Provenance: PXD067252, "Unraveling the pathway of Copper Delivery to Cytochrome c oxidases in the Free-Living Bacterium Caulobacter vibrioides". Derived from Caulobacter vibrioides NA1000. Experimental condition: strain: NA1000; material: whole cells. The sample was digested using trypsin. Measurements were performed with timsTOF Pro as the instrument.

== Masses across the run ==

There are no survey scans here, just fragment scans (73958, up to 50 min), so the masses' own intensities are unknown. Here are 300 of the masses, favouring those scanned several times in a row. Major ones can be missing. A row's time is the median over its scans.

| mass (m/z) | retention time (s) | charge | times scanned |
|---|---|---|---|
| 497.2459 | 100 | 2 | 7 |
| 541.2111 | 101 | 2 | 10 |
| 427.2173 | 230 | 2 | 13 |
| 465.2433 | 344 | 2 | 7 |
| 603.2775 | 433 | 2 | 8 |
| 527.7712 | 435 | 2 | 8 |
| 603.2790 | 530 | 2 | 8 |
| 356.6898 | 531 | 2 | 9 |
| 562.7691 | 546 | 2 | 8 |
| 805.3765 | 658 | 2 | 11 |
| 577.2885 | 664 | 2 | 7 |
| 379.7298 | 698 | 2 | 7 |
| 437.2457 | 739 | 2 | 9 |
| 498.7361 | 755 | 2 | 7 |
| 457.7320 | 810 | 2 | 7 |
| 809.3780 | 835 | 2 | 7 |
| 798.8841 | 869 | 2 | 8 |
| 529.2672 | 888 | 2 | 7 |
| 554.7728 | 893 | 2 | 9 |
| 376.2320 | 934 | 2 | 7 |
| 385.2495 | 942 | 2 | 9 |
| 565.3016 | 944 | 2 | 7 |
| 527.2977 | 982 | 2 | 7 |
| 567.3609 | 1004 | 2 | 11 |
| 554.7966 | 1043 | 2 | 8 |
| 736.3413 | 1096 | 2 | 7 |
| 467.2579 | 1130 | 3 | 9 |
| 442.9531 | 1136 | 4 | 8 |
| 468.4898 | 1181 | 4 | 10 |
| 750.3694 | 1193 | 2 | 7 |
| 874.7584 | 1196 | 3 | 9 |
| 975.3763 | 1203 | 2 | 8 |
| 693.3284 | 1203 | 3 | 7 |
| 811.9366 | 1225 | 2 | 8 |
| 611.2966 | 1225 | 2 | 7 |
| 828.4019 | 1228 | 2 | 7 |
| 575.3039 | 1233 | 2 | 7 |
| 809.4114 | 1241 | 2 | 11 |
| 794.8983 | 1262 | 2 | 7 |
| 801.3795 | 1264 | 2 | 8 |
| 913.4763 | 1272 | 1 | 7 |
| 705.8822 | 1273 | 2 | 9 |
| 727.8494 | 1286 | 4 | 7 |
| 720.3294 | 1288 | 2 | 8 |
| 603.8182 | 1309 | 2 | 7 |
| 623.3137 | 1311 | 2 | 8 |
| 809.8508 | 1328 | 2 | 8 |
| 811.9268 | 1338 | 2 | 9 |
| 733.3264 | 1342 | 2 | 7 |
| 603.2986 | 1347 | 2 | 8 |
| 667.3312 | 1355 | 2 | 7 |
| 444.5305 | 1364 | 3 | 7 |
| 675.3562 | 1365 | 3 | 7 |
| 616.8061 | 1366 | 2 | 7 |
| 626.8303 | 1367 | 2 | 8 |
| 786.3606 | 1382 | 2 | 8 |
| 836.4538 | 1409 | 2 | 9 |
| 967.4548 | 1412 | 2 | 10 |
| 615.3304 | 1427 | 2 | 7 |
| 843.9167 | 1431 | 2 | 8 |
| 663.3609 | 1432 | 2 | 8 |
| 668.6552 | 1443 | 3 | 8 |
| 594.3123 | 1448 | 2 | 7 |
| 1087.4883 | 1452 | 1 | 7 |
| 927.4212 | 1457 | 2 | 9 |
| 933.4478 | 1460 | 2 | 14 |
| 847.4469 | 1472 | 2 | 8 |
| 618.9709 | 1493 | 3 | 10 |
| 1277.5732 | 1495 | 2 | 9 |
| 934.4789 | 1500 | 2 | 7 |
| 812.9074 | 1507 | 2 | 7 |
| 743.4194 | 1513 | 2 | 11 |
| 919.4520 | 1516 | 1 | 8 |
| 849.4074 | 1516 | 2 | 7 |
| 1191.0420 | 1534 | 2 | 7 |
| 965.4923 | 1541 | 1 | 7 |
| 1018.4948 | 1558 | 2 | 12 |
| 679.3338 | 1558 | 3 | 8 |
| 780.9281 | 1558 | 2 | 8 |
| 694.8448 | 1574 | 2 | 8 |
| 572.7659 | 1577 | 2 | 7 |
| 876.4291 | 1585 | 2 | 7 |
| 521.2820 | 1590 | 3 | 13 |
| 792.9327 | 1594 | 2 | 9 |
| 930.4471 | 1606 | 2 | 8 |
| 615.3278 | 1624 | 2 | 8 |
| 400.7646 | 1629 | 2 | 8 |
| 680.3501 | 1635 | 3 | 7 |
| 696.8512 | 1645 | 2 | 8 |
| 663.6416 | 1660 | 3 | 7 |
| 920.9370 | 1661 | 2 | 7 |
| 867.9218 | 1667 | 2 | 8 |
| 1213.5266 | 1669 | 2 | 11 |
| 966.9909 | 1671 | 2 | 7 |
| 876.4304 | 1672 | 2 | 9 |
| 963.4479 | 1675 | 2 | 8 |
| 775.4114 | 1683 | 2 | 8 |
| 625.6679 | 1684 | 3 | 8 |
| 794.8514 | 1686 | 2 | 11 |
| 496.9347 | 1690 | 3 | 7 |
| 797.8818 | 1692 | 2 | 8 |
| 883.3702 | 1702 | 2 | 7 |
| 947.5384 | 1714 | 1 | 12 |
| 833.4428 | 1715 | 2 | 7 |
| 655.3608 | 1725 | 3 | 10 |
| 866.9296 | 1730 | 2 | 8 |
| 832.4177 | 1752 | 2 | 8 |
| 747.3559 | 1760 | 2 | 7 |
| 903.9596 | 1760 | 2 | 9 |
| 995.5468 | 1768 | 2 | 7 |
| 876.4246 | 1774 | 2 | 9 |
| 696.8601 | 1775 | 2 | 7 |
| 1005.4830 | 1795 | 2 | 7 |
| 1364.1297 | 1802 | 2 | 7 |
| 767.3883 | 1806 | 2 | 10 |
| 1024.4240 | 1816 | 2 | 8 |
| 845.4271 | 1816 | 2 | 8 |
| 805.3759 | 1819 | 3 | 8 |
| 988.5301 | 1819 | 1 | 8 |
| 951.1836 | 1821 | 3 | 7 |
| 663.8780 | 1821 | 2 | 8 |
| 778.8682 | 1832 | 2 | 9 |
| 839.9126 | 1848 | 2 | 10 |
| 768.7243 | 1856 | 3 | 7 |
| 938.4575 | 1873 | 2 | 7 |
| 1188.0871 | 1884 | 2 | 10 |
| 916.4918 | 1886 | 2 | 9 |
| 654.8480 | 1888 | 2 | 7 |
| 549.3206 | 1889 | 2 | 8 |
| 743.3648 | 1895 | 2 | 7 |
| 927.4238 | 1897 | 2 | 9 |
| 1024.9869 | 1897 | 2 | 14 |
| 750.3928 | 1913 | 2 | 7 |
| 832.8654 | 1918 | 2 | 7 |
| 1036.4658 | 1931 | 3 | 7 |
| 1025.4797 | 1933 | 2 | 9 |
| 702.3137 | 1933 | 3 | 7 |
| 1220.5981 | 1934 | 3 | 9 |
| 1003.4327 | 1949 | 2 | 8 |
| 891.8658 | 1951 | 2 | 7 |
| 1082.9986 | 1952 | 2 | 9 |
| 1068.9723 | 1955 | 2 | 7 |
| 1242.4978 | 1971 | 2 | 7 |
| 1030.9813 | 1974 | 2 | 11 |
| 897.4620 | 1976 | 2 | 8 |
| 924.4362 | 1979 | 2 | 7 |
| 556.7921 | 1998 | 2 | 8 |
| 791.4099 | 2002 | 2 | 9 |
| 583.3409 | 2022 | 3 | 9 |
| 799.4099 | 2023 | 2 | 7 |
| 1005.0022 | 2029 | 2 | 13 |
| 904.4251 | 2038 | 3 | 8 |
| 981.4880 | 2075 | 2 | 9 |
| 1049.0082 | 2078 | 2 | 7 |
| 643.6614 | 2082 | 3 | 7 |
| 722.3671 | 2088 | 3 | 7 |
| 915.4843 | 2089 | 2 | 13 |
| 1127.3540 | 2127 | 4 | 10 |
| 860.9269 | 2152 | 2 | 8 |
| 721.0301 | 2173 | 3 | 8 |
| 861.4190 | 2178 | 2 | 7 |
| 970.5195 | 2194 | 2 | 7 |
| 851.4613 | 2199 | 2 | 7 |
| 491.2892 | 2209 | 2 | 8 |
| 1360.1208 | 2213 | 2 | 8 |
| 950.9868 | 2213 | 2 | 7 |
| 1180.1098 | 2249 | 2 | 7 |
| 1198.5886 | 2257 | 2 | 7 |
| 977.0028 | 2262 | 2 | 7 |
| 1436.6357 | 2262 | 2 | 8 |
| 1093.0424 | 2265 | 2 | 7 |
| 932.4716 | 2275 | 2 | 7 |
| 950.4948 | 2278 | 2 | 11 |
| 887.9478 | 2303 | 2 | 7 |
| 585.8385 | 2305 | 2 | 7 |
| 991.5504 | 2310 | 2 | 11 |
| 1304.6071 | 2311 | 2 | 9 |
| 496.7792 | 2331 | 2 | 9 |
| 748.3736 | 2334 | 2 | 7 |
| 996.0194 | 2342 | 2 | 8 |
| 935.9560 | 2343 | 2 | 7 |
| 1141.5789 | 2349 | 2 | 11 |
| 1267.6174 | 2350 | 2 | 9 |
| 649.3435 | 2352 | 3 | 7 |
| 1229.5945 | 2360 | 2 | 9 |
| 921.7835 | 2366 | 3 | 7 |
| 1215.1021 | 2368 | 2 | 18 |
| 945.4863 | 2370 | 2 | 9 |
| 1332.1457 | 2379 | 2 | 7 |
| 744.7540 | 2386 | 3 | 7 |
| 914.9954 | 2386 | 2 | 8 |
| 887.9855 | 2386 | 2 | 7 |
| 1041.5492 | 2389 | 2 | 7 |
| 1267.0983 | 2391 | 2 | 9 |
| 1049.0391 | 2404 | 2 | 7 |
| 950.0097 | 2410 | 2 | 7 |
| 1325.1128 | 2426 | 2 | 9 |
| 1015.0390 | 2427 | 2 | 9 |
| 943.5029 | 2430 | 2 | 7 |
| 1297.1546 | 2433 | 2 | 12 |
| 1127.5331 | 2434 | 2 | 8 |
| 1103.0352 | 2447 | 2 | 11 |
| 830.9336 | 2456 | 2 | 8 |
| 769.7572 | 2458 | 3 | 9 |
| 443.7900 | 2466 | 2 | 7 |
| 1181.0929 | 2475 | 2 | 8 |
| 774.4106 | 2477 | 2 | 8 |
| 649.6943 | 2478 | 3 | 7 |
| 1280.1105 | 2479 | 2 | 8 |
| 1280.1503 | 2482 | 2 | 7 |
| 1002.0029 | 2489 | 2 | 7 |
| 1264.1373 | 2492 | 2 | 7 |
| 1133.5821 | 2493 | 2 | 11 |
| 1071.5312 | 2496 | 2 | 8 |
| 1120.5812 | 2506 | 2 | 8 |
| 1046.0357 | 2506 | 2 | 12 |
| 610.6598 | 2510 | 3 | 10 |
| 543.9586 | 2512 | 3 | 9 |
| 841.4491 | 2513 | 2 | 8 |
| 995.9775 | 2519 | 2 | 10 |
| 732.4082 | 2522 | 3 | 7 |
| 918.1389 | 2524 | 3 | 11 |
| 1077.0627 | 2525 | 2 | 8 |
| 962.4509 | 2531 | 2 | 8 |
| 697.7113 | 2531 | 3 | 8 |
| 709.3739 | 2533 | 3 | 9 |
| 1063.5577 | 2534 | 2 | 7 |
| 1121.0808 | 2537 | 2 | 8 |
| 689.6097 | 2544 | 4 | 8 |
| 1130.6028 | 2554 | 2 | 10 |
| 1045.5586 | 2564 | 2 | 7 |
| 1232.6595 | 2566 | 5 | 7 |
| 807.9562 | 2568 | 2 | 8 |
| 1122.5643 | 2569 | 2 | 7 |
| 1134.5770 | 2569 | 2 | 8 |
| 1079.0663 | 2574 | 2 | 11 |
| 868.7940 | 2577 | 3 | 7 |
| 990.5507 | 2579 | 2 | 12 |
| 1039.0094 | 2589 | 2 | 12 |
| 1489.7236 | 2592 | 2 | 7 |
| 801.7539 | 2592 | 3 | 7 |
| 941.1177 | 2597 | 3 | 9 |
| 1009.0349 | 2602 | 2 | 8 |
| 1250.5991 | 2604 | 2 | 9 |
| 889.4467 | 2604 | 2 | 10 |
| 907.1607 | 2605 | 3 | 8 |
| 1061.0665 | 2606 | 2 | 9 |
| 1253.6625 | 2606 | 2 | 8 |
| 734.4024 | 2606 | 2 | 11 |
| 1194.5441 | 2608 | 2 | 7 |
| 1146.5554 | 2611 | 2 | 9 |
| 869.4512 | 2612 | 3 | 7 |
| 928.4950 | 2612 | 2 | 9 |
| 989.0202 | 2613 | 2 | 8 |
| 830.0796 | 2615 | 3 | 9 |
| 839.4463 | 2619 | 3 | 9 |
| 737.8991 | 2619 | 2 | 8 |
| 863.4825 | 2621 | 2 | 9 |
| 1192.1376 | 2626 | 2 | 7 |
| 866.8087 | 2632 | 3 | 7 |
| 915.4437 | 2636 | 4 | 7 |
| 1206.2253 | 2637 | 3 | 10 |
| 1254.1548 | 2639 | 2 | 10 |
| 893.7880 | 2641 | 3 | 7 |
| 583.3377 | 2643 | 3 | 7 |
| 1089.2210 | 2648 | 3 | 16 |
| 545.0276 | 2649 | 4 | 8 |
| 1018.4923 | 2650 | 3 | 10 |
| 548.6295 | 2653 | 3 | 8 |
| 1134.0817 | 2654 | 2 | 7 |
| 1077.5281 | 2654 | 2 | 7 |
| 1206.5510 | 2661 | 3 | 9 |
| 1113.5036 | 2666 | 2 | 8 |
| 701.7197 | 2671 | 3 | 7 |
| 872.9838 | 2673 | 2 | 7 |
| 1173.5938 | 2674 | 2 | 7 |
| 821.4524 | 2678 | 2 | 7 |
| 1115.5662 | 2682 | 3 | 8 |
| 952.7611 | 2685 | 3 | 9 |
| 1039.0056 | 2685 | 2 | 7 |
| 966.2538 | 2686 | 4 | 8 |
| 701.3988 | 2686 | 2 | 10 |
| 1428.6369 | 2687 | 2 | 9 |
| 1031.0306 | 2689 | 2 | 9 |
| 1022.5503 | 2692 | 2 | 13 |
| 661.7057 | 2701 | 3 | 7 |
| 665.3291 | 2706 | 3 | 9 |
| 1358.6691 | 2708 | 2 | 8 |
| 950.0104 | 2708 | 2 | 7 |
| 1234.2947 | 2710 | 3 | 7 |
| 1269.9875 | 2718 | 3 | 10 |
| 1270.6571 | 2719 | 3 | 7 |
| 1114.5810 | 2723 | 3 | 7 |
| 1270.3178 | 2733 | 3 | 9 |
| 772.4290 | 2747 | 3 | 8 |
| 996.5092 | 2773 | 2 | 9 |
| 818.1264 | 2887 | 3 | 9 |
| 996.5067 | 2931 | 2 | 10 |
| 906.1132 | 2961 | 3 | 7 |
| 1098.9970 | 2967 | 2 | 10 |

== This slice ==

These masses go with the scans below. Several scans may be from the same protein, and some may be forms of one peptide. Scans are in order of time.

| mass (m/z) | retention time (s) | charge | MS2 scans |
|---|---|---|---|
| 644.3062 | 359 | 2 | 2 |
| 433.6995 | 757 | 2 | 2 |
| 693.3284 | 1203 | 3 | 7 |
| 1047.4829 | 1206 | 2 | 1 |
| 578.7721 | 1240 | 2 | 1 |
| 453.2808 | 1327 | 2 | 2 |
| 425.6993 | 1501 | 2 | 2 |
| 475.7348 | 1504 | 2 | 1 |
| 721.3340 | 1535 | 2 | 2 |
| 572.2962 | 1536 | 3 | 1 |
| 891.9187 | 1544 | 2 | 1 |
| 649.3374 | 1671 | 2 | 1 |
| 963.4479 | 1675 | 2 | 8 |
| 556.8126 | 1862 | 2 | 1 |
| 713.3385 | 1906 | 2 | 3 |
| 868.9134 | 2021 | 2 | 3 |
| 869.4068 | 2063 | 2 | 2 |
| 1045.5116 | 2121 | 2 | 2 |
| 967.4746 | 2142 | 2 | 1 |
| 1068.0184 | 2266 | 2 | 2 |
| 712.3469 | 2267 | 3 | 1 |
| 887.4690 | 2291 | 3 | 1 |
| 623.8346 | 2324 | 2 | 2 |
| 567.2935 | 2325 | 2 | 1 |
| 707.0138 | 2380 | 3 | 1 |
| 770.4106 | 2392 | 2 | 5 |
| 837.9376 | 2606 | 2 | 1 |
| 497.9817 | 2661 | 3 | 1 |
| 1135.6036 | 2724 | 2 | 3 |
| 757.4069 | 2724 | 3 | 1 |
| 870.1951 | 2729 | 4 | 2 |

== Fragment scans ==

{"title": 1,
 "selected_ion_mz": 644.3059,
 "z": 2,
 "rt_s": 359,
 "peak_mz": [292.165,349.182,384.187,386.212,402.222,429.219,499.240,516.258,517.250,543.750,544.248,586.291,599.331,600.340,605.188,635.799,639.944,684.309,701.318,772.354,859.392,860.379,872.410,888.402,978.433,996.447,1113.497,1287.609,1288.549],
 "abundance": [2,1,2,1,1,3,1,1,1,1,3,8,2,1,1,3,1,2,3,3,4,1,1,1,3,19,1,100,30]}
Hits:
  KYHSAN[Deamidated]GQPER (0.99)
Source protein: Acetylornithine aminotransferase 2 (argD2, Q9A652)
Peak assignments: b_2 292.165, y_3-NH3 384.187, b_3 429.219, b_4-NH3 499.240, b_4 516.258, y_5 586.291, precursor-NH3^2+ 635.799, b_6-H2O 684.309, y_6 701.318, y_7 772.354, y_8 859.392, y_9-H2O 978.433, y_9 996.447, b_10 1113.497, precursor 1287.609

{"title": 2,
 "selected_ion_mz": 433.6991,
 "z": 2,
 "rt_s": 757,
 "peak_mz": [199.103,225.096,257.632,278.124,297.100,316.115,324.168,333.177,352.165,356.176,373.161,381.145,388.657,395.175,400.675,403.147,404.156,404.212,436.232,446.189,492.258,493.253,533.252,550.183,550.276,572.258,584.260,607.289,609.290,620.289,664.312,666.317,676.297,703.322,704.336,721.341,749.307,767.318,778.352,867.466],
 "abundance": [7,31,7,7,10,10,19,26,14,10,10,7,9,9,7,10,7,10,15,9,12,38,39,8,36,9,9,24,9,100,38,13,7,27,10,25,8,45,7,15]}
Hits:
  VM[Oxidation]SEADAK (0.95)
Source protein: Large ribosomal subunit protein bL35 (rpmI, B8H309)
Peak assignments: internal EAD 316.115, y_3 333.177, internal SEAD 403.147, y_4 404.212, y_5 533.252, y_6 620.289, y_7-CH4SO 703.322, y_7-H2O 749.307, y_7 767.318

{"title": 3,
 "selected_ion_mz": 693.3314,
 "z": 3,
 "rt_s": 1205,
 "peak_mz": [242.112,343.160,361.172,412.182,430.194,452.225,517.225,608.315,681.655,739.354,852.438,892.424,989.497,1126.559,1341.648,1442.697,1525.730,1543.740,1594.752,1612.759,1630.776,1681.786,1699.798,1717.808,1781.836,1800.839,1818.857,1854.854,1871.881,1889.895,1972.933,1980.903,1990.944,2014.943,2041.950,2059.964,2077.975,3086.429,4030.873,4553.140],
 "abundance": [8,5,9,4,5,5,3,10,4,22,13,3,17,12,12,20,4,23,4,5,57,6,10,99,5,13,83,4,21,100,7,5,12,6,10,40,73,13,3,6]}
Hits:
  STATSSTTSQHHIMGVYNR (0.99)
Source protein: Acetylornithine aminotransferase 2 (argD2, Q9A652)
Peak assignments: b_3-H2O 242.112, b_4-H2O 343.160, b_4 361.172, b_5-H2O 430.194, y_3 452.225, b_6-H2O 517.225, y_5 608.315, y_6 739.354, y_7 852.438, y_8 989.497, y_9 1126.559, y_11 1341.648, y_12 1442.697, y_13-H2O 1525.730, y_13 1543.740, y_14-H2O 1612.759, y_14 1630.776, y_15-H2O 1699.798, y_15 1717.808, y_16-H2O 1800.839, y_16 1818.857, y_17-H2O 1871.881, y_17 1889.895, y_18-H2O 1972.933, y_18 1990.944, precursor 2077.975

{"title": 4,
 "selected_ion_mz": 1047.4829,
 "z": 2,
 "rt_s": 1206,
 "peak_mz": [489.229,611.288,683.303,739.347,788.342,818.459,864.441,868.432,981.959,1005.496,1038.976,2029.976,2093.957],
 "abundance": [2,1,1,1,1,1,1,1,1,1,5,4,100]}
Hits:
  STATSSTTSQHHIM[Oxidation]GVYNR (0.60)
Source protein: Acetylornithine aminotransferase 2 (argD2, Q9A652), if the peptide is right
Peak assignments: y_7 868.432, y_8 1005.496, precursor-NH3^2+ 1038.976, precursor 2093.957

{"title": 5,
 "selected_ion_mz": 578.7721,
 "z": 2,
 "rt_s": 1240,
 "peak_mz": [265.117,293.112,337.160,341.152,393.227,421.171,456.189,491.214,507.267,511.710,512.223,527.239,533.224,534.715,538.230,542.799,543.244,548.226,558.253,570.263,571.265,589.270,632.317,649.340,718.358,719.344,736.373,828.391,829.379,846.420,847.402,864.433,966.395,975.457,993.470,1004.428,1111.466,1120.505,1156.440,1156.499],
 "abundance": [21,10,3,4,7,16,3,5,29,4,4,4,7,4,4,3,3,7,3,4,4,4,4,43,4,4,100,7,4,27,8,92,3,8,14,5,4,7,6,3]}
Hits:
  YEQSAANFAR (0.99)
Source protein: Glycosyltransferase hfsG (hfsG, A0A0H3C998)
Peak assignments: a_2 265.117, b_2 293.112, y_3 393.227, b_3 421.171, y_4 507.267, precursor-NH3^2+ 570.263, y_6-NH3 632.317, y_6 649.340, y_7-H2O 718.358, y_7-NH3 719.344, y_7 736.373, y_8-H2O 846.420, y_8-NH3 847.402, y_8 864.433, y_9-H2O 975.457, y_9 993.470

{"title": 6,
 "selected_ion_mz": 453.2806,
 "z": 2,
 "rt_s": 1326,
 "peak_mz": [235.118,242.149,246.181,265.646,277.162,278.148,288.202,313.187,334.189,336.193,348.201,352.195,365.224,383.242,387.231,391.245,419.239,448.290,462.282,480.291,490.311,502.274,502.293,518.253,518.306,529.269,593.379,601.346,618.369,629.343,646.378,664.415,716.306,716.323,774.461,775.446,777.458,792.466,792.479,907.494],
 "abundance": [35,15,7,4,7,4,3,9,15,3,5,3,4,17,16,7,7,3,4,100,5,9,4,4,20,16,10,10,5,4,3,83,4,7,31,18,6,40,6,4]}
Hits:
  IQALPHVK (0.99)
Source protein: D-3-phosphoglycerate dehydrogenase (CCNA_03322, A0A0H3CCT7)
Peak assignments: internal PH 235.118, b_2 242.149, y_2 246.181, b_3 313.187, internal PHV 334.189, internal LPH 348.201, y_3 383.242, internal ALPH 419.239, y_4-H2O 462.282, y_4 480.291, y_5 593.379, y_6 664.415, y_7-NH3 775.446, y_7 792.466

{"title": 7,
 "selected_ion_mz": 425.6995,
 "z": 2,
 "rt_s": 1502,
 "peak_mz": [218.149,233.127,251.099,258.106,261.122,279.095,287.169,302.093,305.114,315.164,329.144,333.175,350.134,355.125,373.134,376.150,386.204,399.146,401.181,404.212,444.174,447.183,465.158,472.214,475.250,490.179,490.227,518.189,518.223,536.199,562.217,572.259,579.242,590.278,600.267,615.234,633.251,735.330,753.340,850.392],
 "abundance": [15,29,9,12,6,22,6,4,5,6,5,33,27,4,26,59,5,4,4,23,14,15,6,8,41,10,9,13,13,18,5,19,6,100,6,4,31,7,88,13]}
Hits:
  VMSEADAK (0.90)
Source protein: Large ribosomal subunit protein bL35 (rpmI, B8H309)
Peak assignments: y_2 218.149, y_3-H2O 315.164, y_3 333.175, y_4-H2O 386.204, y_4 404.212, b_4 447.183, a_5 490.227, b_5 518.223, b_6-H2O 615.234, b_6 633.251, precursor 850.392

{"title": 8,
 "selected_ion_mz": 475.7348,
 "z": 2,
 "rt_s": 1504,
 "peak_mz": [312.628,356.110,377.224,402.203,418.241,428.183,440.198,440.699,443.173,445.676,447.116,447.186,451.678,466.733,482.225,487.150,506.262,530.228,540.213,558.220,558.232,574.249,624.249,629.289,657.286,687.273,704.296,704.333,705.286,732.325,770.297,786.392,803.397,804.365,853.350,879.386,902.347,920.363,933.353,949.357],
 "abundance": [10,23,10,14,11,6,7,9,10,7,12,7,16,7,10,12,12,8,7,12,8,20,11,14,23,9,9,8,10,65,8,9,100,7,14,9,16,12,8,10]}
Hits:
  FVS[Dehydrated]EEMVK (0.55)
  FVSE[Dehydrated]EMVK (0.35)
Too few site-determining ions to place the modification firmly.
Source protein: Electron transfer flavoprotein subunit alpha (CCNA_00763, A0A0H3C7R1)
Peak assignments for the first candidate: y_3 377.224, y_7^2+ 402.203, precursor-H2O^2+ 466.733, y_4 506.262, b_5 574.249, b_6-H2O 687.273, y_6 704.333, b_6 705.286, y_7 803.397, b_7 804.365

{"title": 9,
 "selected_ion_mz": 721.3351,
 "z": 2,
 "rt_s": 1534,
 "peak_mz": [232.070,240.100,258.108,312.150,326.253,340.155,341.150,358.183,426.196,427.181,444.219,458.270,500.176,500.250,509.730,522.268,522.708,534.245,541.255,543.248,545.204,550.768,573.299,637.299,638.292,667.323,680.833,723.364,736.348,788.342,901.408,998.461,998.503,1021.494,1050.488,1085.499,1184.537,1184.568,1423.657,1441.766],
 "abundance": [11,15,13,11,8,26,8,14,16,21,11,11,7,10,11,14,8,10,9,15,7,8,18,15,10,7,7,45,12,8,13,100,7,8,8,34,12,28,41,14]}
Hits:
  QEVSPTYDSLM[Oxidation]R (0.99)
Source protein: D-3-phosphoglycerate dehydrogenase (CCNA_03322, A0A0H3CCT7)
Peak assignments: b_2-H2O 240.100, b_2 258.108, b_3-NH3 340.155, b_4-H2O 426.196, b_4-NH3 427.181, y_4-CH4SO 458.270, y_4 522.268, y_9-H2O^2+ 534.245, b_5 541.255, y_9^2+ 543.248, y_5-CH4SO 573.299, y_5 637.299, b_7-NH3 788.342, y_7 901.408, y_8 998.461, y_9-CH4SO 1021.494, y_9 1085.499, y_10 1184.568

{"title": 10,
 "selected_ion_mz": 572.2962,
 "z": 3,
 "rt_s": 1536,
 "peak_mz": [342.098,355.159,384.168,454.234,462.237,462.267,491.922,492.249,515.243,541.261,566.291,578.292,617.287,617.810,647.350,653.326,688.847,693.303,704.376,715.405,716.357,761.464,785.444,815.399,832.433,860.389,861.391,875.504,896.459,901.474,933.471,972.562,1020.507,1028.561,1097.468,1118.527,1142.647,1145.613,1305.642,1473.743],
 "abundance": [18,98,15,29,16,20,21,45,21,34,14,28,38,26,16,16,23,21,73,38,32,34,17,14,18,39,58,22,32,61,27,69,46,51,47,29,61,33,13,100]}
Hits:
  QIPAADVSTQGGKWEK (0.99)
Source protein: D-3-phosphoglycerate dehydrogenase (CCNA_03322, A0A0H3CCT7)
Peak assignments: internal PAADV 454.234, y_3 462.237, internal PAADVS 541.261, precursor-H2O^3+ 566.291, b_6-H2O 578.292, y_11^2+ 617.810, y_5 647.350, y_12^2+ 653.326, y_13^2+ 688.847, y_6 704.376, y_7-NH3 815.399, y_7 832.433, y_8 933.471, y_9 1020.507, y_12 1305.642, y_14 1473.743

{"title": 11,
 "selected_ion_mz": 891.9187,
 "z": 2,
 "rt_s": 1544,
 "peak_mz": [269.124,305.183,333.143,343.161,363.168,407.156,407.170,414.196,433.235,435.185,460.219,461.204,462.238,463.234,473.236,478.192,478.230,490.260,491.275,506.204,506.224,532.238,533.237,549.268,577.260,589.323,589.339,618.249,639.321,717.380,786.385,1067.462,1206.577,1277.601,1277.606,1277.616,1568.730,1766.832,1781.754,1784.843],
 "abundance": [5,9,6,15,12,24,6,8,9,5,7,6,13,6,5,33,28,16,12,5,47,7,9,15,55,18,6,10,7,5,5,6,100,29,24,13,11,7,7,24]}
Hits:
  VDAGYAPNDYQVGQTGK (0.99)
Source protein: Electron transfer flavoprotein subunit alpha (CCNA_00763, A0A0H3C7R1)
Peak assignments: y_3 305.183, b_4 343.161, internal AGYA 363.168, internal DYQ 407.156, y_4 433.235, y_5-NH3 473.236, a_5 478.230, y_5 490.260, b_5 506.224, a_6 549.268, b_6 577.260, y_6 589.323, internal PNDYQ 618.249, y_12^2+ 639.321, y_7 717.380, y_11 1206.577, y_12 1277.616, y_15 1568.730

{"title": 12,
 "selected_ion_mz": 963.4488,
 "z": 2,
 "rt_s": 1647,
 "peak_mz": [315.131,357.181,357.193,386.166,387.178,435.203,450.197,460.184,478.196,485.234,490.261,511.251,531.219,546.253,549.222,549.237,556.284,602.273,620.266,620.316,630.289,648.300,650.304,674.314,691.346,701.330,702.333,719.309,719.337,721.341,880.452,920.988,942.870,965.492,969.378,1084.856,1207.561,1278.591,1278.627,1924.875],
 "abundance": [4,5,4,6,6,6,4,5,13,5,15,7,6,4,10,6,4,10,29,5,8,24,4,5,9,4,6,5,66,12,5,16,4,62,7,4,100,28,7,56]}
Hits:
  AAVDAGYAPN[Deamidated]DYQVGQTGK (0.85)
Source protein: Electron transfer flavoprotein subunit alpha (CCNA_00763, A0A0H3C7R1)
Peak assignments: b_4 357.181, b_6 485.234, y_5 490.261, b_7-H2O 630.289, b_7 648.300, a_8 691.346, b_8-H2O 701.330, b_8 719.337, y_13^2+ 721.341, y_8 880.452, y_11 1207.561, y_12 1278.591

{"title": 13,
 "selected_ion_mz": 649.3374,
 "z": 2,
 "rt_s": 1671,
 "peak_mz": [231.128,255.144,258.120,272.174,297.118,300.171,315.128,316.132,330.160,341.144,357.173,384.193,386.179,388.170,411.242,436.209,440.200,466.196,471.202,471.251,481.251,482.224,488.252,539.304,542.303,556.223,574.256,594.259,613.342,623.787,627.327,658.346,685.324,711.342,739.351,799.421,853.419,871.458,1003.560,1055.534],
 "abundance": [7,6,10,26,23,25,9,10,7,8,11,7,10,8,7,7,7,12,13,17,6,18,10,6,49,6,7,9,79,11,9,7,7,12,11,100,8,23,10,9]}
Hits:
  LENAAWAAAQPR (0.99)
Source protein: Glycosyltransferase hfsG (hfsG, A0A0H3C998)
Peak assignments: y_2-NH3 255.144, y_2 272.174, internal ENA-H2O 297.118, internal ENA 315.128, b_3 357.173, y_9^2+ 471.251, b_5-NH3 482.224, y_5 542.303, y_6 613.342, b_6 685.324, b_7-NH3 739.351, y_7 799.421, y_8-NH3 853.419, y_10 1055.534

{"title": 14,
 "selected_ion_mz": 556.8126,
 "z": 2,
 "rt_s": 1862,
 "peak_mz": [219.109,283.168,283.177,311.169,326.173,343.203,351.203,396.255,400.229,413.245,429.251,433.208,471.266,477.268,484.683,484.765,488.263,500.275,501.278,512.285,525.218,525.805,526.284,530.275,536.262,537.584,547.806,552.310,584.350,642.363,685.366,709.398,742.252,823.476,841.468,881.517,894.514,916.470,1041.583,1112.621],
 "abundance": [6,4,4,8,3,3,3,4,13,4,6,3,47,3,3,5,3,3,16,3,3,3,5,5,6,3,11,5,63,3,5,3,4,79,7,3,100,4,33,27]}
Hits:
  AFAGT[Dehydrated]VIAGAPR (0.85)
Source protein: D-3-phosphoglycerate dehydrogenase (CCNA_03322, A0A0H3CCT7)
Peak assignments: b_2 219.109, internal AGT[Dehydrated]V 311.169, y_3 343.203, y_4 400.229, y_5 471.266, y_11-H2O^2+ 512.285, precursor-H2O^2+ 547.806, y_6 584.350, b_7 642.363, y_9 823.476, y_10 894.514, y_11 1041.583, precursor 1112.621

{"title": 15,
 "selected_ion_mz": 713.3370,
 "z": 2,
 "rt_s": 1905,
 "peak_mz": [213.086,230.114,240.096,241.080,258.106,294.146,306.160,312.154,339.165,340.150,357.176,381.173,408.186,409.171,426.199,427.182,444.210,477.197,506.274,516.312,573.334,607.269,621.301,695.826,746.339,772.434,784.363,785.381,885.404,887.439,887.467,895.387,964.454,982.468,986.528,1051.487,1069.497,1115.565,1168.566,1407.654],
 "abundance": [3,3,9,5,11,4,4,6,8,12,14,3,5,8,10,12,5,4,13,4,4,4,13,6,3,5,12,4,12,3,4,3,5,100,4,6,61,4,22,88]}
Compared with scan 9, this peptide measures about 16.00 Da lighter. Recurring here: that scan's b_2. Shifted by that mass: that scan's y_4 to 506.274, y_5 to 621.301, y_7 to 885.404, y_8 to 982.468, y_9 to 1069.497.
Hits:
  QEVSPTYDSLMR (0.99)
Source protein: D-3-phosphoglycerate dehydrogenase (CCNA_03322, A0A0H3CCT7)
Peak assignments: a_2 230.114, b_2-H2O 240.096, b_2-NH3 241.080, b_2 258.106, y_2 306.160, b_3-H2O 339.165, b_3-NH3 340.150, b_3 357.176, b_4-H2O 426.199, b_4-NH3 427.182, b_4 444.210, internal PTYD 477.197, y_4 506.274, y_5 621.301, y_6 784.363, y_7 885.404, y_8-H2O 964.454, y_8 982.468, y_9-H2O 1051.487, y_9 1069.497, y_10 1168.566

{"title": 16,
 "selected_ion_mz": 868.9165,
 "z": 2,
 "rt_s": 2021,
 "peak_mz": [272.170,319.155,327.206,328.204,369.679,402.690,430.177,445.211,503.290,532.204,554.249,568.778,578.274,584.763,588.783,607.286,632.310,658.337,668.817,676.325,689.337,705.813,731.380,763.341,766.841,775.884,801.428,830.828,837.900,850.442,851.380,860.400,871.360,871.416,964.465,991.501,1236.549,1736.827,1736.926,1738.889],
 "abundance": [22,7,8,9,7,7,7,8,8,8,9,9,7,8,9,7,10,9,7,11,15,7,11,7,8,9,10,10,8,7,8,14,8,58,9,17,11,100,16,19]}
Hits:
  VINGC[Carbamidomethyl]SDLM[Oxidation]VEALGDK (0.90)
Source protein: Endoribonuclease L-PSP (CCNA_02241, A0A0H3CA66)
Peak assignments: y_3 319.155, b_3 327.206, y_5 503.290, y_11-NH3^2+ 588.783, y_6 632.310, y_13^2+ 705.813, y_7 731.380, precursor-NH3^2+ 860.400, y_9 991.501

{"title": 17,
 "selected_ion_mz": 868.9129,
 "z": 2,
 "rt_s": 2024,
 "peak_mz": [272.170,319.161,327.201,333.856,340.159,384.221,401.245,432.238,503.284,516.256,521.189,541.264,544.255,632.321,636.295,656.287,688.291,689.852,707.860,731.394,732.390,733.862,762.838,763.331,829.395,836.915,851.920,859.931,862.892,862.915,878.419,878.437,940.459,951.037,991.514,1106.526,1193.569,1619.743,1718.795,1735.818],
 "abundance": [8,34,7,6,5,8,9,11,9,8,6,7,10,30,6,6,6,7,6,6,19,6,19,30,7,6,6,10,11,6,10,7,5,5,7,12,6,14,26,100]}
The same precursor as scan 16 and at about the same time. The peaks in common include scan 16's b_3, y_3, y_5, y_6, y_7 and y_9.
Hits:
  VINGC[Carbamidomethyl]SDLM[Oxidation]VEALGDK (0.99)
Source protein: Endoribonuclease L-PSP (CCNA_02241, A0A0H3CA66)
Peak assignments: y_3 319.161, b_3 327.201, b_4 384.221, y_4 432.238, y_5 503.284, b_5 544.255, y_6 632.321, y_7 731.394, y_14^2+ 762.838, precursor-CH4SO^2+ 836.915, y_8 878.437, y_9 991.514, y_10 1106.526, y_11 1193.569, y_15-H2O 1619.743

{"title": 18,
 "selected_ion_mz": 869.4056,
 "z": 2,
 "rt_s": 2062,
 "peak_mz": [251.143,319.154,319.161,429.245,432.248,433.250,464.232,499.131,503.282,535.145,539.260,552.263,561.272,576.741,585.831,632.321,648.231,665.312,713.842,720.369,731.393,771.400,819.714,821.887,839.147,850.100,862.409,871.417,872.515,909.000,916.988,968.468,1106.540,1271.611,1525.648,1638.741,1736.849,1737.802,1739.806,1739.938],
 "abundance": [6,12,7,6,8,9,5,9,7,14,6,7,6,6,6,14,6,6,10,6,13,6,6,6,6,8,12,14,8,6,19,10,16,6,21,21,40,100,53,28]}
Against scan 16, this peptide measures about 0.98 Da heavier. The peaks in common include that scan's y_3, y_5, y_6 and y_7.
Hits:
  VIN[Deamidated]GC[Carbamidomethyl]SDLM[Oxidation]VEALGDK (0.95)
Source protein: Endoribonuclease L-PSP (CCNA_02241, A0A0H3CA66)
Peak assignments: y_3 319.161, y_4 432.248, y_5 503.282, y_6 632.321, y_7 731.393, y_10 1106.540, y_14 1525.648, y_15 1638.741, precursor 1737.802

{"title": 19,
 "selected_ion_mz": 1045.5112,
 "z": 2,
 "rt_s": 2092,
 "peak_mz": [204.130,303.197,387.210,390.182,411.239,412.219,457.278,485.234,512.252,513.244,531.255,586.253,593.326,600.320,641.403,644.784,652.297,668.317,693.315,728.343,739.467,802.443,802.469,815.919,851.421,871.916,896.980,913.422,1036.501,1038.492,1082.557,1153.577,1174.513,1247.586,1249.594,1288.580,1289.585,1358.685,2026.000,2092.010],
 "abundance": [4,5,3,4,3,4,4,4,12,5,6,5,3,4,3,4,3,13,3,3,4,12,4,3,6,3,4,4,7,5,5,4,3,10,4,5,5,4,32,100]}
Hits:
  GMTVAAHGSTFGGNPLAM[Oxidation]AVGK (0.90)
Source protein: Acetylornithine aminotransferase 2 (argD2, Q9A652)
Peak assignments: y_2 204.130, y_3 303.197, y_5-CH4SO 457.278, b_6-H2O 513.244, b_6 531.255, b_14^2+ 644.784, b_7 668.317, b_15^2+ 693.315, y_8 802.443, y_17^2+ 815.919, y_18^2+ 851.421, b_10 913.422, precursor-H2O^2+ 1036.501, b_13 1174.513, b_14 1288.580, b_14 iso1 1289.585

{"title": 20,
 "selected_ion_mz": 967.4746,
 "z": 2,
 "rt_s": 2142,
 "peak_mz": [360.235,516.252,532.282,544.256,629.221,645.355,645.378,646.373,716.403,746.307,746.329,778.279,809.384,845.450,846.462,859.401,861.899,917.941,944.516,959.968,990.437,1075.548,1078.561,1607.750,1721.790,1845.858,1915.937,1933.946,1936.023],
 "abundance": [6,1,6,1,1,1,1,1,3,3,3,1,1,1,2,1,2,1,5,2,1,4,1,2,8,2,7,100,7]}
Hits:
  VINGC[Carbamidomethyl]SDLMVEALGDKGR (0.99)
Source protein: Endoribonuclease L-PSP (CCNA_02241, A0A0H3CA66)
Peak assignments: y_3 360.235, y_5 532.282, b_5 544.256, y_7 716.403, b_7 746.307, y_8 845.450, b_8 859.401, y_17^2+ 917.941, y_9 944.516, b_9 990.437, y_10 1075.548, y_15 1607.750, y_16 1721.790, precursor 1933.946

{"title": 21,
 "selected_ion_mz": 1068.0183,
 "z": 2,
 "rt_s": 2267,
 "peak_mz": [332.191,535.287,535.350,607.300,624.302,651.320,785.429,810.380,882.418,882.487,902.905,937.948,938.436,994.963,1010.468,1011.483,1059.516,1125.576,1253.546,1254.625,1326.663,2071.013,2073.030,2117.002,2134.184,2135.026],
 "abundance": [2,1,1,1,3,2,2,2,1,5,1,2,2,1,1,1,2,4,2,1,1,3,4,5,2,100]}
Hits:
  LFAYEWAEGGEPHIM[Oxidation]AVAK (0.99)
Source protein: Acetylornithine aminotransferase 2 (argD2, Q9A652)
Peak assignments: b_3 332.191, y_5 535.287, b_5 624.302, y_7 785.429, b_6 810.380, y_8 882.487, y_17^2+ 937.948, b_18^2+ 994.963, b_8 1010.468, y_18^2+ 1011.483, precursor-NH3^2+ 1059.516, y_11 1125.576, b_11 1253.546, y_12 1254.625, precursor 2135.026

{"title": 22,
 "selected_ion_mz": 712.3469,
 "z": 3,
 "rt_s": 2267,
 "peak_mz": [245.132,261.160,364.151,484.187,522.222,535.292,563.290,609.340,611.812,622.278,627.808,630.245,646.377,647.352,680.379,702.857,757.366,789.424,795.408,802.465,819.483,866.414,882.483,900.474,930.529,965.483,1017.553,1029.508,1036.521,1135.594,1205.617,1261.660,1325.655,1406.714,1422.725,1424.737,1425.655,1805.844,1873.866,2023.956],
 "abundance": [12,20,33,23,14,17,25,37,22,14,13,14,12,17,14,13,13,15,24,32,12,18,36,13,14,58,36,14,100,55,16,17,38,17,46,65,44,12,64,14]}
Hits:
  LFAYEWAEGGEPHIM[Oxidation]AVAK (0.90)
Source protein: Acetylornithine aminotransferase 2 (argD2, Q9A652)
Peak assignments: b_2 261.160, y_5 535.292, y_11^2+ 563.290, y_12^2+ 627.808, y_8 882.483, y_13-CH4SO 1261.660, y_13 1325.655

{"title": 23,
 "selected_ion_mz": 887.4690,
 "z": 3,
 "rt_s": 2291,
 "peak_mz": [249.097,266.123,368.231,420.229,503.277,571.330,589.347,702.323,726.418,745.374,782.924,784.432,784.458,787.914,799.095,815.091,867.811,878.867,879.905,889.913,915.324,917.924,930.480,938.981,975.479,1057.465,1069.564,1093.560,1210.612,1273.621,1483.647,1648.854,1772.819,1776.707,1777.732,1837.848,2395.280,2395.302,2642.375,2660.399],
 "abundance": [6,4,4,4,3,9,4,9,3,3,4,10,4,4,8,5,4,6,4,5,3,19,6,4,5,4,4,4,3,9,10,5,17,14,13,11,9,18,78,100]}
Hits:
  QHPILHIDNTATHLGLDPAPVMAAK (0.90)
Source protein: Glycosyltransferase hfsG (hfsG, A0A0H3C998)
Peak assignments: b_2-NH3 249.097, b_2 266.123, y_4 420.229, b_5-H2O 571.330, b_5 589.347, b_6 726.418, y_8 784.432, b_14-NH3^2+ 787.914, y_23^3+ 799.095, b_17-NH3^2+ 930.480, b_17^2+ 938.981, y_11 1069.564, b_15 1648.854, y_23 2395.280, precursor 2660.399

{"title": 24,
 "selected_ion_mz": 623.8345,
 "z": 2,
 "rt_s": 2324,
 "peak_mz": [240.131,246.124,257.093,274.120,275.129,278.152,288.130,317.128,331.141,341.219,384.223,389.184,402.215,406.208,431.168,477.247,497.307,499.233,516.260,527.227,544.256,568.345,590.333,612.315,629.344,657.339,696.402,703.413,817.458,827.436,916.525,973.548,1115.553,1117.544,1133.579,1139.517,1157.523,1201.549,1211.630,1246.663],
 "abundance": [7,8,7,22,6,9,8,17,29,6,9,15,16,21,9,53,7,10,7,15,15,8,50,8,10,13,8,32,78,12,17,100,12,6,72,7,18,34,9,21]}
Hits:
  LC[Carbamidomethyl]GVNLLAQMK (0.99)
Source protein: Endoribonuclease L-PSP (CCNA_02241, A0A0H3CA66)
Peak assignments: a_2 246.124, b_2 274.120, y_2 278.152, internal C[Carbamidomethyl]GV 317.128, b_3 331.141, internal NLL 341.219, internal GVNL 384.223, y_3-NH3 389.184, y_3 406.208, internal C[Carbamidomethyl]GVN 431.168, y_4 477.247, a_5 516.260, b_5-NH3 527.227, b_5 544.256, y_5 590.333, a_6 629.344, b_6 657.339, y_6 703.413, y_7 817.458, y_8 916.525, y_9 973.548, y_10 1133.579, precursor 1246.663

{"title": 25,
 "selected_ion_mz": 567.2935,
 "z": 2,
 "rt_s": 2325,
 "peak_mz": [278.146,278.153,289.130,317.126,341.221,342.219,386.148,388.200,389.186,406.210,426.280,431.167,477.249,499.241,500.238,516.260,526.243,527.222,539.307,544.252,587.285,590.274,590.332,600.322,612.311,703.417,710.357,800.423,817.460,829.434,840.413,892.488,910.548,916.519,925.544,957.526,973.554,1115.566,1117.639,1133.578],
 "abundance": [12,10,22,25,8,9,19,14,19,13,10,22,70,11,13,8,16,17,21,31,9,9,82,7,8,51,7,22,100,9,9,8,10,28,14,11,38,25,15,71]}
Relative to scan 24, this peptide measures about 113.08 Da lighter. Recurring here: that scan's y_2, y_3, y_4, y_5, y_6, y_7, y_8 and y_9. Shifted by that mass: that scan's b_5 to 431.167 (b_4 here), b_6 to 544.252 (b_5 here).
Hits:
  C[Carbamidomethyl]GVNLLAQMK (0.99)
Source protein: Endoribonuclease L-PSP (CCNA_02241, A0A0H3CA66)
Peak assignments: y_2 278.153, a_3 289.130, b_3 317.126, y_3-H2O 388.200, y_3-NH3 389.186, y_3 406.210, b_4 431.167, y_4 477.249, a_5 516.260, b_5-H2O 526.243, b_5-NH3 527.222, b_5 544.252, y_5 590.332, y_6 703.417, b_7-H2O 710.357, y_7-NH3 800.423, y_7 817.460, y_8 916.519, y_9 973.554, precursor 1133.578

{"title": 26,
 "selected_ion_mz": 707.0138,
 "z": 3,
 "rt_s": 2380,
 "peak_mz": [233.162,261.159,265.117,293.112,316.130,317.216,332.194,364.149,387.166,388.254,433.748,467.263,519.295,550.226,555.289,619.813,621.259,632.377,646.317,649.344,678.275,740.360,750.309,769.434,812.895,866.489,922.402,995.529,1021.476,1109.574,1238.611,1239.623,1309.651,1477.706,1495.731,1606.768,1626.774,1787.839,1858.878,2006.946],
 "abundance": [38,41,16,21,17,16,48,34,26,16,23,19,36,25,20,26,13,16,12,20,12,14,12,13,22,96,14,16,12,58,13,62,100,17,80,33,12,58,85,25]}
Compared with scan 22, this peptide measures about 16.00 Da lighter. The peaks in common include scan 22's b_2. Moved by the same mass, divided by the ion's charge: scan 22's y_5 to 519.295, y_8 to 866.489, y_11^2+ to 555.289, y_12^2+ to 619.813, y_13 to 1309.651.
Hits:
  LFAYEWAEGGEPHIMAVAK (0.99)
Source protein: Acetylornithine aminotransferase 2 (argD2, Q9A652)
Peak assignments: a_2 233.162, b_2 261.159, internal YE-CO 265.117, internal YE 293.112, internal EW 316.130, y_3 317.216, b_3 332.194, internal AYE 364.149, internal EWA 387.166, y_4 388.254, y_8^2+ 433.748, y_5 519.295, internal AYEW 550.226, y_11^2+ 555.289, y_12^2+ 619.813, y_6 632.377, y_13-H2O^2+ 646.317, internal PHIMAV 649.344, y_7 769.434, y_15^2+ 812.895, y_8 866.489, y_9 995.529, y_11 1109.574, y_12 1238.611, y_13 1309.651, y_14-H2O 1477.706, y_14 1495.731, y_15-H2O 1606.768, y_16 1787.839, y_17 1858.878

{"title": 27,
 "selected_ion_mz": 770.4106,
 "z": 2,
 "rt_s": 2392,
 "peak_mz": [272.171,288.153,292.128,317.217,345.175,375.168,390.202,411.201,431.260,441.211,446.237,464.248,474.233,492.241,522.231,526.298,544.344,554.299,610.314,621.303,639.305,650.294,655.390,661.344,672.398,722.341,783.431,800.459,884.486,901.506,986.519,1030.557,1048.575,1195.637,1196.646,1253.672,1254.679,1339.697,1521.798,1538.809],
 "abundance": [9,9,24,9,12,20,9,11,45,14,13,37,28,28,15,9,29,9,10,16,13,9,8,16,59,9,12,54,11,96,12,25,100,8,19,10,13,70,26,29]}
Hits:
  TVSGFFTQQLNGLK (0.99)
Source protein: Acetylornithine aminotransferase 2 (argD2, Q9A652)
Peak assignments: b_3 288.153, internal SGF 292.128, y_3 317.217, b_4 345.175, y_4 431.260, a_5 464.248, b_5-H2O 474.233, b_5 492.241, y_5 544.344, b_6-H2O 621.303, b_6 639.305, y_12-H2O^2+ 661.344, y_6 672.398, b_7-H2O 722.341, y_7-NH3 783.431, y_7 800.459, y_8-NH3 884.486, y_8 901.506, y_9-H2O 1030.557, y_9 1048.575, y_10 1195.637, y_12 1339.697

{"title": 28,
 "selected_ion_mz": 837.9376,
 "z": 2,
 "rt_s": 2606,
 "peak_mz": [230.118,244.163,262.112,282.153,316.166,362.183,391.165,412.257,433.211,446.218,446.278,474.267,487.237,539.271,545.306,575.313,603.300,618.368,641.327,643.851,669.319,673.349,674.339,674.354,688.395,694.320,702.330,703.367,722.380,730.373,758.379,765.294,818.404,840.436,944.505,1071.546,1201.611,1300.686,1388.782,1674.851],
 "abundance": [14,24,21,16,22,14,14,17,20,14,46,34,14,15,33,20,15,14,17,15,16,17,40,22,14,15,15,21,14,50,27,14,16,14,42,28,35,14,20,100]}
Hits:
  LGGFVQ[Deamidated]AGPDFIDIPK (0.75)
Source protein: Endoribonuclease L-PSP (CCNA_02241, A0A0H3CA66), if the peptide is right
Peak assignments: y_2 244.163, a_5 446.278, b_5 474.267, b_7 674.354, y_8 944.505, y_11 1201.611, y_12 1300.686

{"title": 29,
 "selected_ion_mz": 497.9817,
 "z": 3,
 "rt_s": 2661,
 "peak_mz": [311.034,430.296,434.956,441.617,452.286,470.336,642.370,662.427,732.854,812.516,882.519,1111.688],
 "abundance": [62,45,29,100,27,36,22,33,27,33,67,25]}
Hits:
  AVPLISVWRPLLK (0.90)
Source protein: Glycosyltransferase hfsG (hfsG, A0A0H3C998)
Peak assignments: y_4 470.336, b_7-H2O 662.427, y_6 812.516, y_9 1111.688

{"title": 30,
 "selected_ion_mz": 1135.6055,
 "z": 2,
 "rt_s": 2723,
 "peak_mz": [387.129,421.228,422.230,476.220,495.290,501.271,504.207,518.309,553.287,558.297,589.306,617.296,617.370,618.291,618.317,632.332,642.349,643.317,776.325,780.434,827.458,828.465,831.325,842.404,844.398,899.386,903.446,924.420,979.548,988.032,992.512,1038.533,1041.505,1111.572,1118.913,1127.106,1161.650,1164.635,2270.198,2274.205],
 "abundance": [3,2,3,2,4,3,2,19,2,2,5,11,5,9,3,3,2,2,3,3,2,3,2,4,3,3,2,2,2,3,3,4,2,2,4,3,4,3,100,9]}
Hits:
  AM[Oxidation]GVELPQPVAPVANYVPFVR (0.90)
Source protein: Endoribonuclease L-PSP (CCNA_02241, A0A0H3CA66)
Peak assignments: a_5 476.220, b_5 504.207, y_4 518.309, b_6 617.296, y_5 617.370, y_6 780.434, y_15^2+ 827.458, b_8 842.404, b_10 1038.533, precursor-NH3^2+ 1127.106, y_10 1161.650, precursor 2270.198

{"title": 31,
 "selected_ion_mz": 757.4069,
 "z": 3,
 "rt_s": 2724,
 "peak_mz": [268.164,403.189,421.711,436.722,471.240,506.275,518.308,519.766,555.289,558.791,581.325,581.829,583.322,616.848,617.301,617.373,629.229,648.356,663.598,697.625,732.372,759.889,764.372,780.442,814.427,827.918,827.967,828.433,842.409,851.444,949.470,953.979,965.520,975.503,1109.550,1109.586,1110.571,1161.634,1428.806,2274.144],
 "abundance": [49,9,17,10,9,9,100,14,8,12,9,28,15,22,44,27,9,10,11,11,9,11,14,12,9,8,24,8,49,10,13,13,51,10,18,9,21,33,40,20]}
The same neutral mass as scan 30, in a different charge state and at about the same time. The peaks in common include scan 30's b_6, b_8, y_4, y_5, y_6 and y_10.
Hits:
  AM[Oxidation]GVELPQPVAPVANYVPFVR (0.90)
Source protein: Endoribonuclease L-PSP (CCNA_02241, A0A0H3CA66)
Peak assignments: internal PVA 268.164, y_4 518.308, y_10^2+ 581.325, y_11^2+ 616.848, b_6 617.301, y_5 617.373, y_6 780.442, b_8 842.409, y_8 965.520, b_11 1109.550, y_10 1161.634, y_13 1428.806

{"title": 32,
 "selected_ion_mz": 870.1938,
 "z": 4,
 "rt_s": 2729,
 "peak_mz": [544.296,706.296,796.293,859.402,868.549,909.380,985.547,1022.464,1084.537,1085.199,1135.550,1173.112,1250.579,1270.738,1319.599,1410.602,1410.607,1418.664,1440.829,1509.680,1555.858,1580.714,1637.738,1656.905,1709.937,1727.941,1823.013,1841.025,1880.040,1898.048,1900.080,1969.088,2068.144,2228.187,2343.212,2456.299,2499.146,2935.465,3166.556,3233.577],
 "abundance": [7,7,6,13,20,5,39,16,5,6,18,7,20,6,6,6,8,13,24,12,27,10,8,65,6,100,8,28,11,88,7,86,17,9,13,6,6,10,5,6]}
Hits:
  LISTEGEEYLDC[Carbamidomethyl]VAGIATN[Deamidated]GLGHAHPALVEVLK (0.99)
Source protein: Acetylornithine aminotransferase 2 (argD2, Q9A652)
Peak assignments: b_5 544.296, b_8 859.402, y_8 868.549, b_9 1022.464, y_31^3+ 1084.537, b_10 1135.550, b_11 1250.579, y_12 1270.738, b_12 1410.607, y_14 1440.829, b_13 1509.680, y_15 1555.858, b_14 1580.714, b_15 1637.738, y_16 1656.905, y_17-H2O 1709.937, y_17 1727.941, y_18-H2O 1823.013, y_18 1841.025, y_19-H2O 1880.040, y_19 1898.048, y_20 1969.088, y_21 2068.144, y_22 2228.187, y_23 2343.212, y_24 2456.299, y_31-H2O 3233.577

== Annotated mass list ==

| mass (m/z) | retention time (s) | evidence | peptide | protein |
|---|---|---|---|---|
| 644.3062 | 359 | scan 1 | KYHSAN[Deamidated]GQPER | argD2 |
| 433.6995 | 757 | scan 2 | VM[Oxidation]SEADAK | rpmI |
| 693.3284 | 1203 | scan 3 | STATSSTTSQHHIMGVYNR | argD2 |
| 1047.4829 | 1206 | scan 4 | STATSSTTSQHHIM[Oxidation]GVYNR (uncertain) | argD2, if the peptide is right |
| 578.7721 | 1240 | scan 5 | YEQSAANFAR | hfsG |
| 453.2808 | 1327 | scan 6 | IQALPHVK | D-3-phosphoglycerate dehydrogenase (A0A0H3CCT7) |
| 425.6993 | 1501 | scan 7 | VMSEADAK | rpmI |
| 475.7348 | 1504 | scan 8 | FVS[Dehydrated]EEMVK (site uncertain) | Electron transfer flavoprotein subunit alpha (A0A0H3C7R1) |
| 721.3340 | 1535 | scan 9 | QEVSPTYDSLM[Oxidation]R | D-3-phosphoglycerate dehydrogenase (A0A0H3CCT7) |
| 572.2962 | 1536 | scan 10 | QIPAADVSTQGGKWEK | D-3-phosphoglycerate dehydrogenase (A0A0H3CCT7) |
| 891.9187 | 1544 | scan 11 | VDAGYAPNDYQVGQTGK | Electron transfer flavoprotein subunit alpha (A0A0H3C7R1) |
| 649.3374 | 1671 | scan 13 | LENAAWAAAQPR | hfsG |
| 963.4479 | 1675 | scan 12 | AAVDAGYAPN[Deamidated]DYQVGQTGK | Electron transfer flavoprotein subunit alpha (A0A0H3C7R1) |
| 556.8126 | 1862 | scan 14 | AFAGT[Dehydrated]VIAGAPR | D-3-phosphoglycerate dehydrogenase (A0A0H3CCT7) |
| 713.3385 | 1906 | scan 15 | QEVSPTYDSLMR | D-3-phosphoglycerate dehydrogenase (A0A0H3CCT7) |
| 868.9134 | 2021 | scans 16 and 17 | VINGC[Carbamidomethyl]SDLM[Oxidation]VEALGDK | Endoribonuclease L-PSP (A0A0H3CA66) |
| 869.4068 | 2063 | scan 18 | VIN[Deamidated]GC[Carbamidomethyl]SDLM[Oxidation]VEALGDK | Endoribonuclease L-PSP (A0A0H3CA66) |
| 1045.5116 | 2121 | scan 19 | GMTVAAHGSTFGGNPLAM[Oxidation]AVGK | argD2 |
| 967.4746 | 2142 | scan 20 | VINGC[Carbamidomethyl]SDLMVEALGDKGR | Endoribonuclease L-PSP (A0A0H3CA66) |
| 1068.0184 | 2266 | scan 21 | LFAYEWAEGGEPHIM[Oxidation]AVAK | argD2 |
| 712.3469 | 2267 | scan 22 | LFAYEWAEGGEPHIM[Oxidation]AVAK | argD2 |
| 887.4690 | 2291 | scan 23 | QHPILHIDNTATHLGLDPAPVMAAK | hfsG |
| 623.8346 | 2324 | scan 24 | LC[Carbamidomethyl]GVNLLAQMK | Endoribonuclease L-PSP (A0A0H3CA66) |
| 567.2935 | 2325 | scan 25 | C[Carbamidomethyl]GVNLLAQMK | Endoribonuclease L-PSP (A0A0H3CA66) |
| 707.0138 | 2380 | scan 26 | LFAYEWAEGGEPHIMAVAK | argD2 |
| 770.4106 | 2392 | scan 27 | TVSGFFTQQLNGLK | argD2 |
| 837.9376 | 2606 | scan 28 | LGGFVQ[Deamidated]AGPDFIDIPK (uncertain) | Endoribonuclease L-PSP (A0A0H3CA66), if the peptide is right |
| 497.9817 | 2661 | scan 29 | AVPLISVWRPLLK | hfsG |
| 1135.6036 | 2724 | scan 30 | AM[Oxidation]GVELPQPVAPVANYVPFVR | Endoribonuclease L-PSP (A0A0H3CA66) |
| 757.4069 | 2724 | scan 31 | AM[Oxidation]GVELPQPVAPVANYVPFVR | Endoribonuclease L-PSP (A0A0H3CA66) |
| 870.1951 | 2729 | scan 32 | LISTEGEEYLDC[Carbamidomethyl]VAGIATN[Deamidated]GLGHAHPALVEVLK | argD2 |

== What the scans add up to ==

- Scans 1, 3, 19, 21, 22, 26, 27 and 32: 6 peptides of Acetylornithine aminotransferase 2 (argD2, Q9A652). These scans cover residues 2-20, 33-65, 118-128, 236-254, 274-295 and 312-325 of its 405 residues. Scan 4 may belong here too.
- Scans 5, 13, 23 and 29: 4 peptides of Glycosyltransferase hfsG (hfsG, A0A0H3C998). These scans cover residues 10-21, 211-245 and 268-280 of its 309 residues.
- Scans 6, 9, 10, 14 and 15: 4 peptides of D-3-phosphoglycerate dehydrogenase (CCNA_03322, A0A0H3CCT7). These scans cover residues 117-132, 404-415, 426-437 and 512-519 of its 526 residues.
- Scans 8, 11 and 12: 3 peptides of Electron transfer flavoprotein subunit alpha (CCNA_00763, A0A0H3C7R1). These scans cover residues 176-183 and 228-246 of its 313 residues.
- Scans 16, 17, 18, 20, 24, 25, 30 and 31: 5 peptides of Endoribonuclease L-PSP (CCNA_02241, A0A0H3CA66). These scans cover residues 12-32, 70-80 and 112-129 of its 155 residues. Scan 28 may belong here too.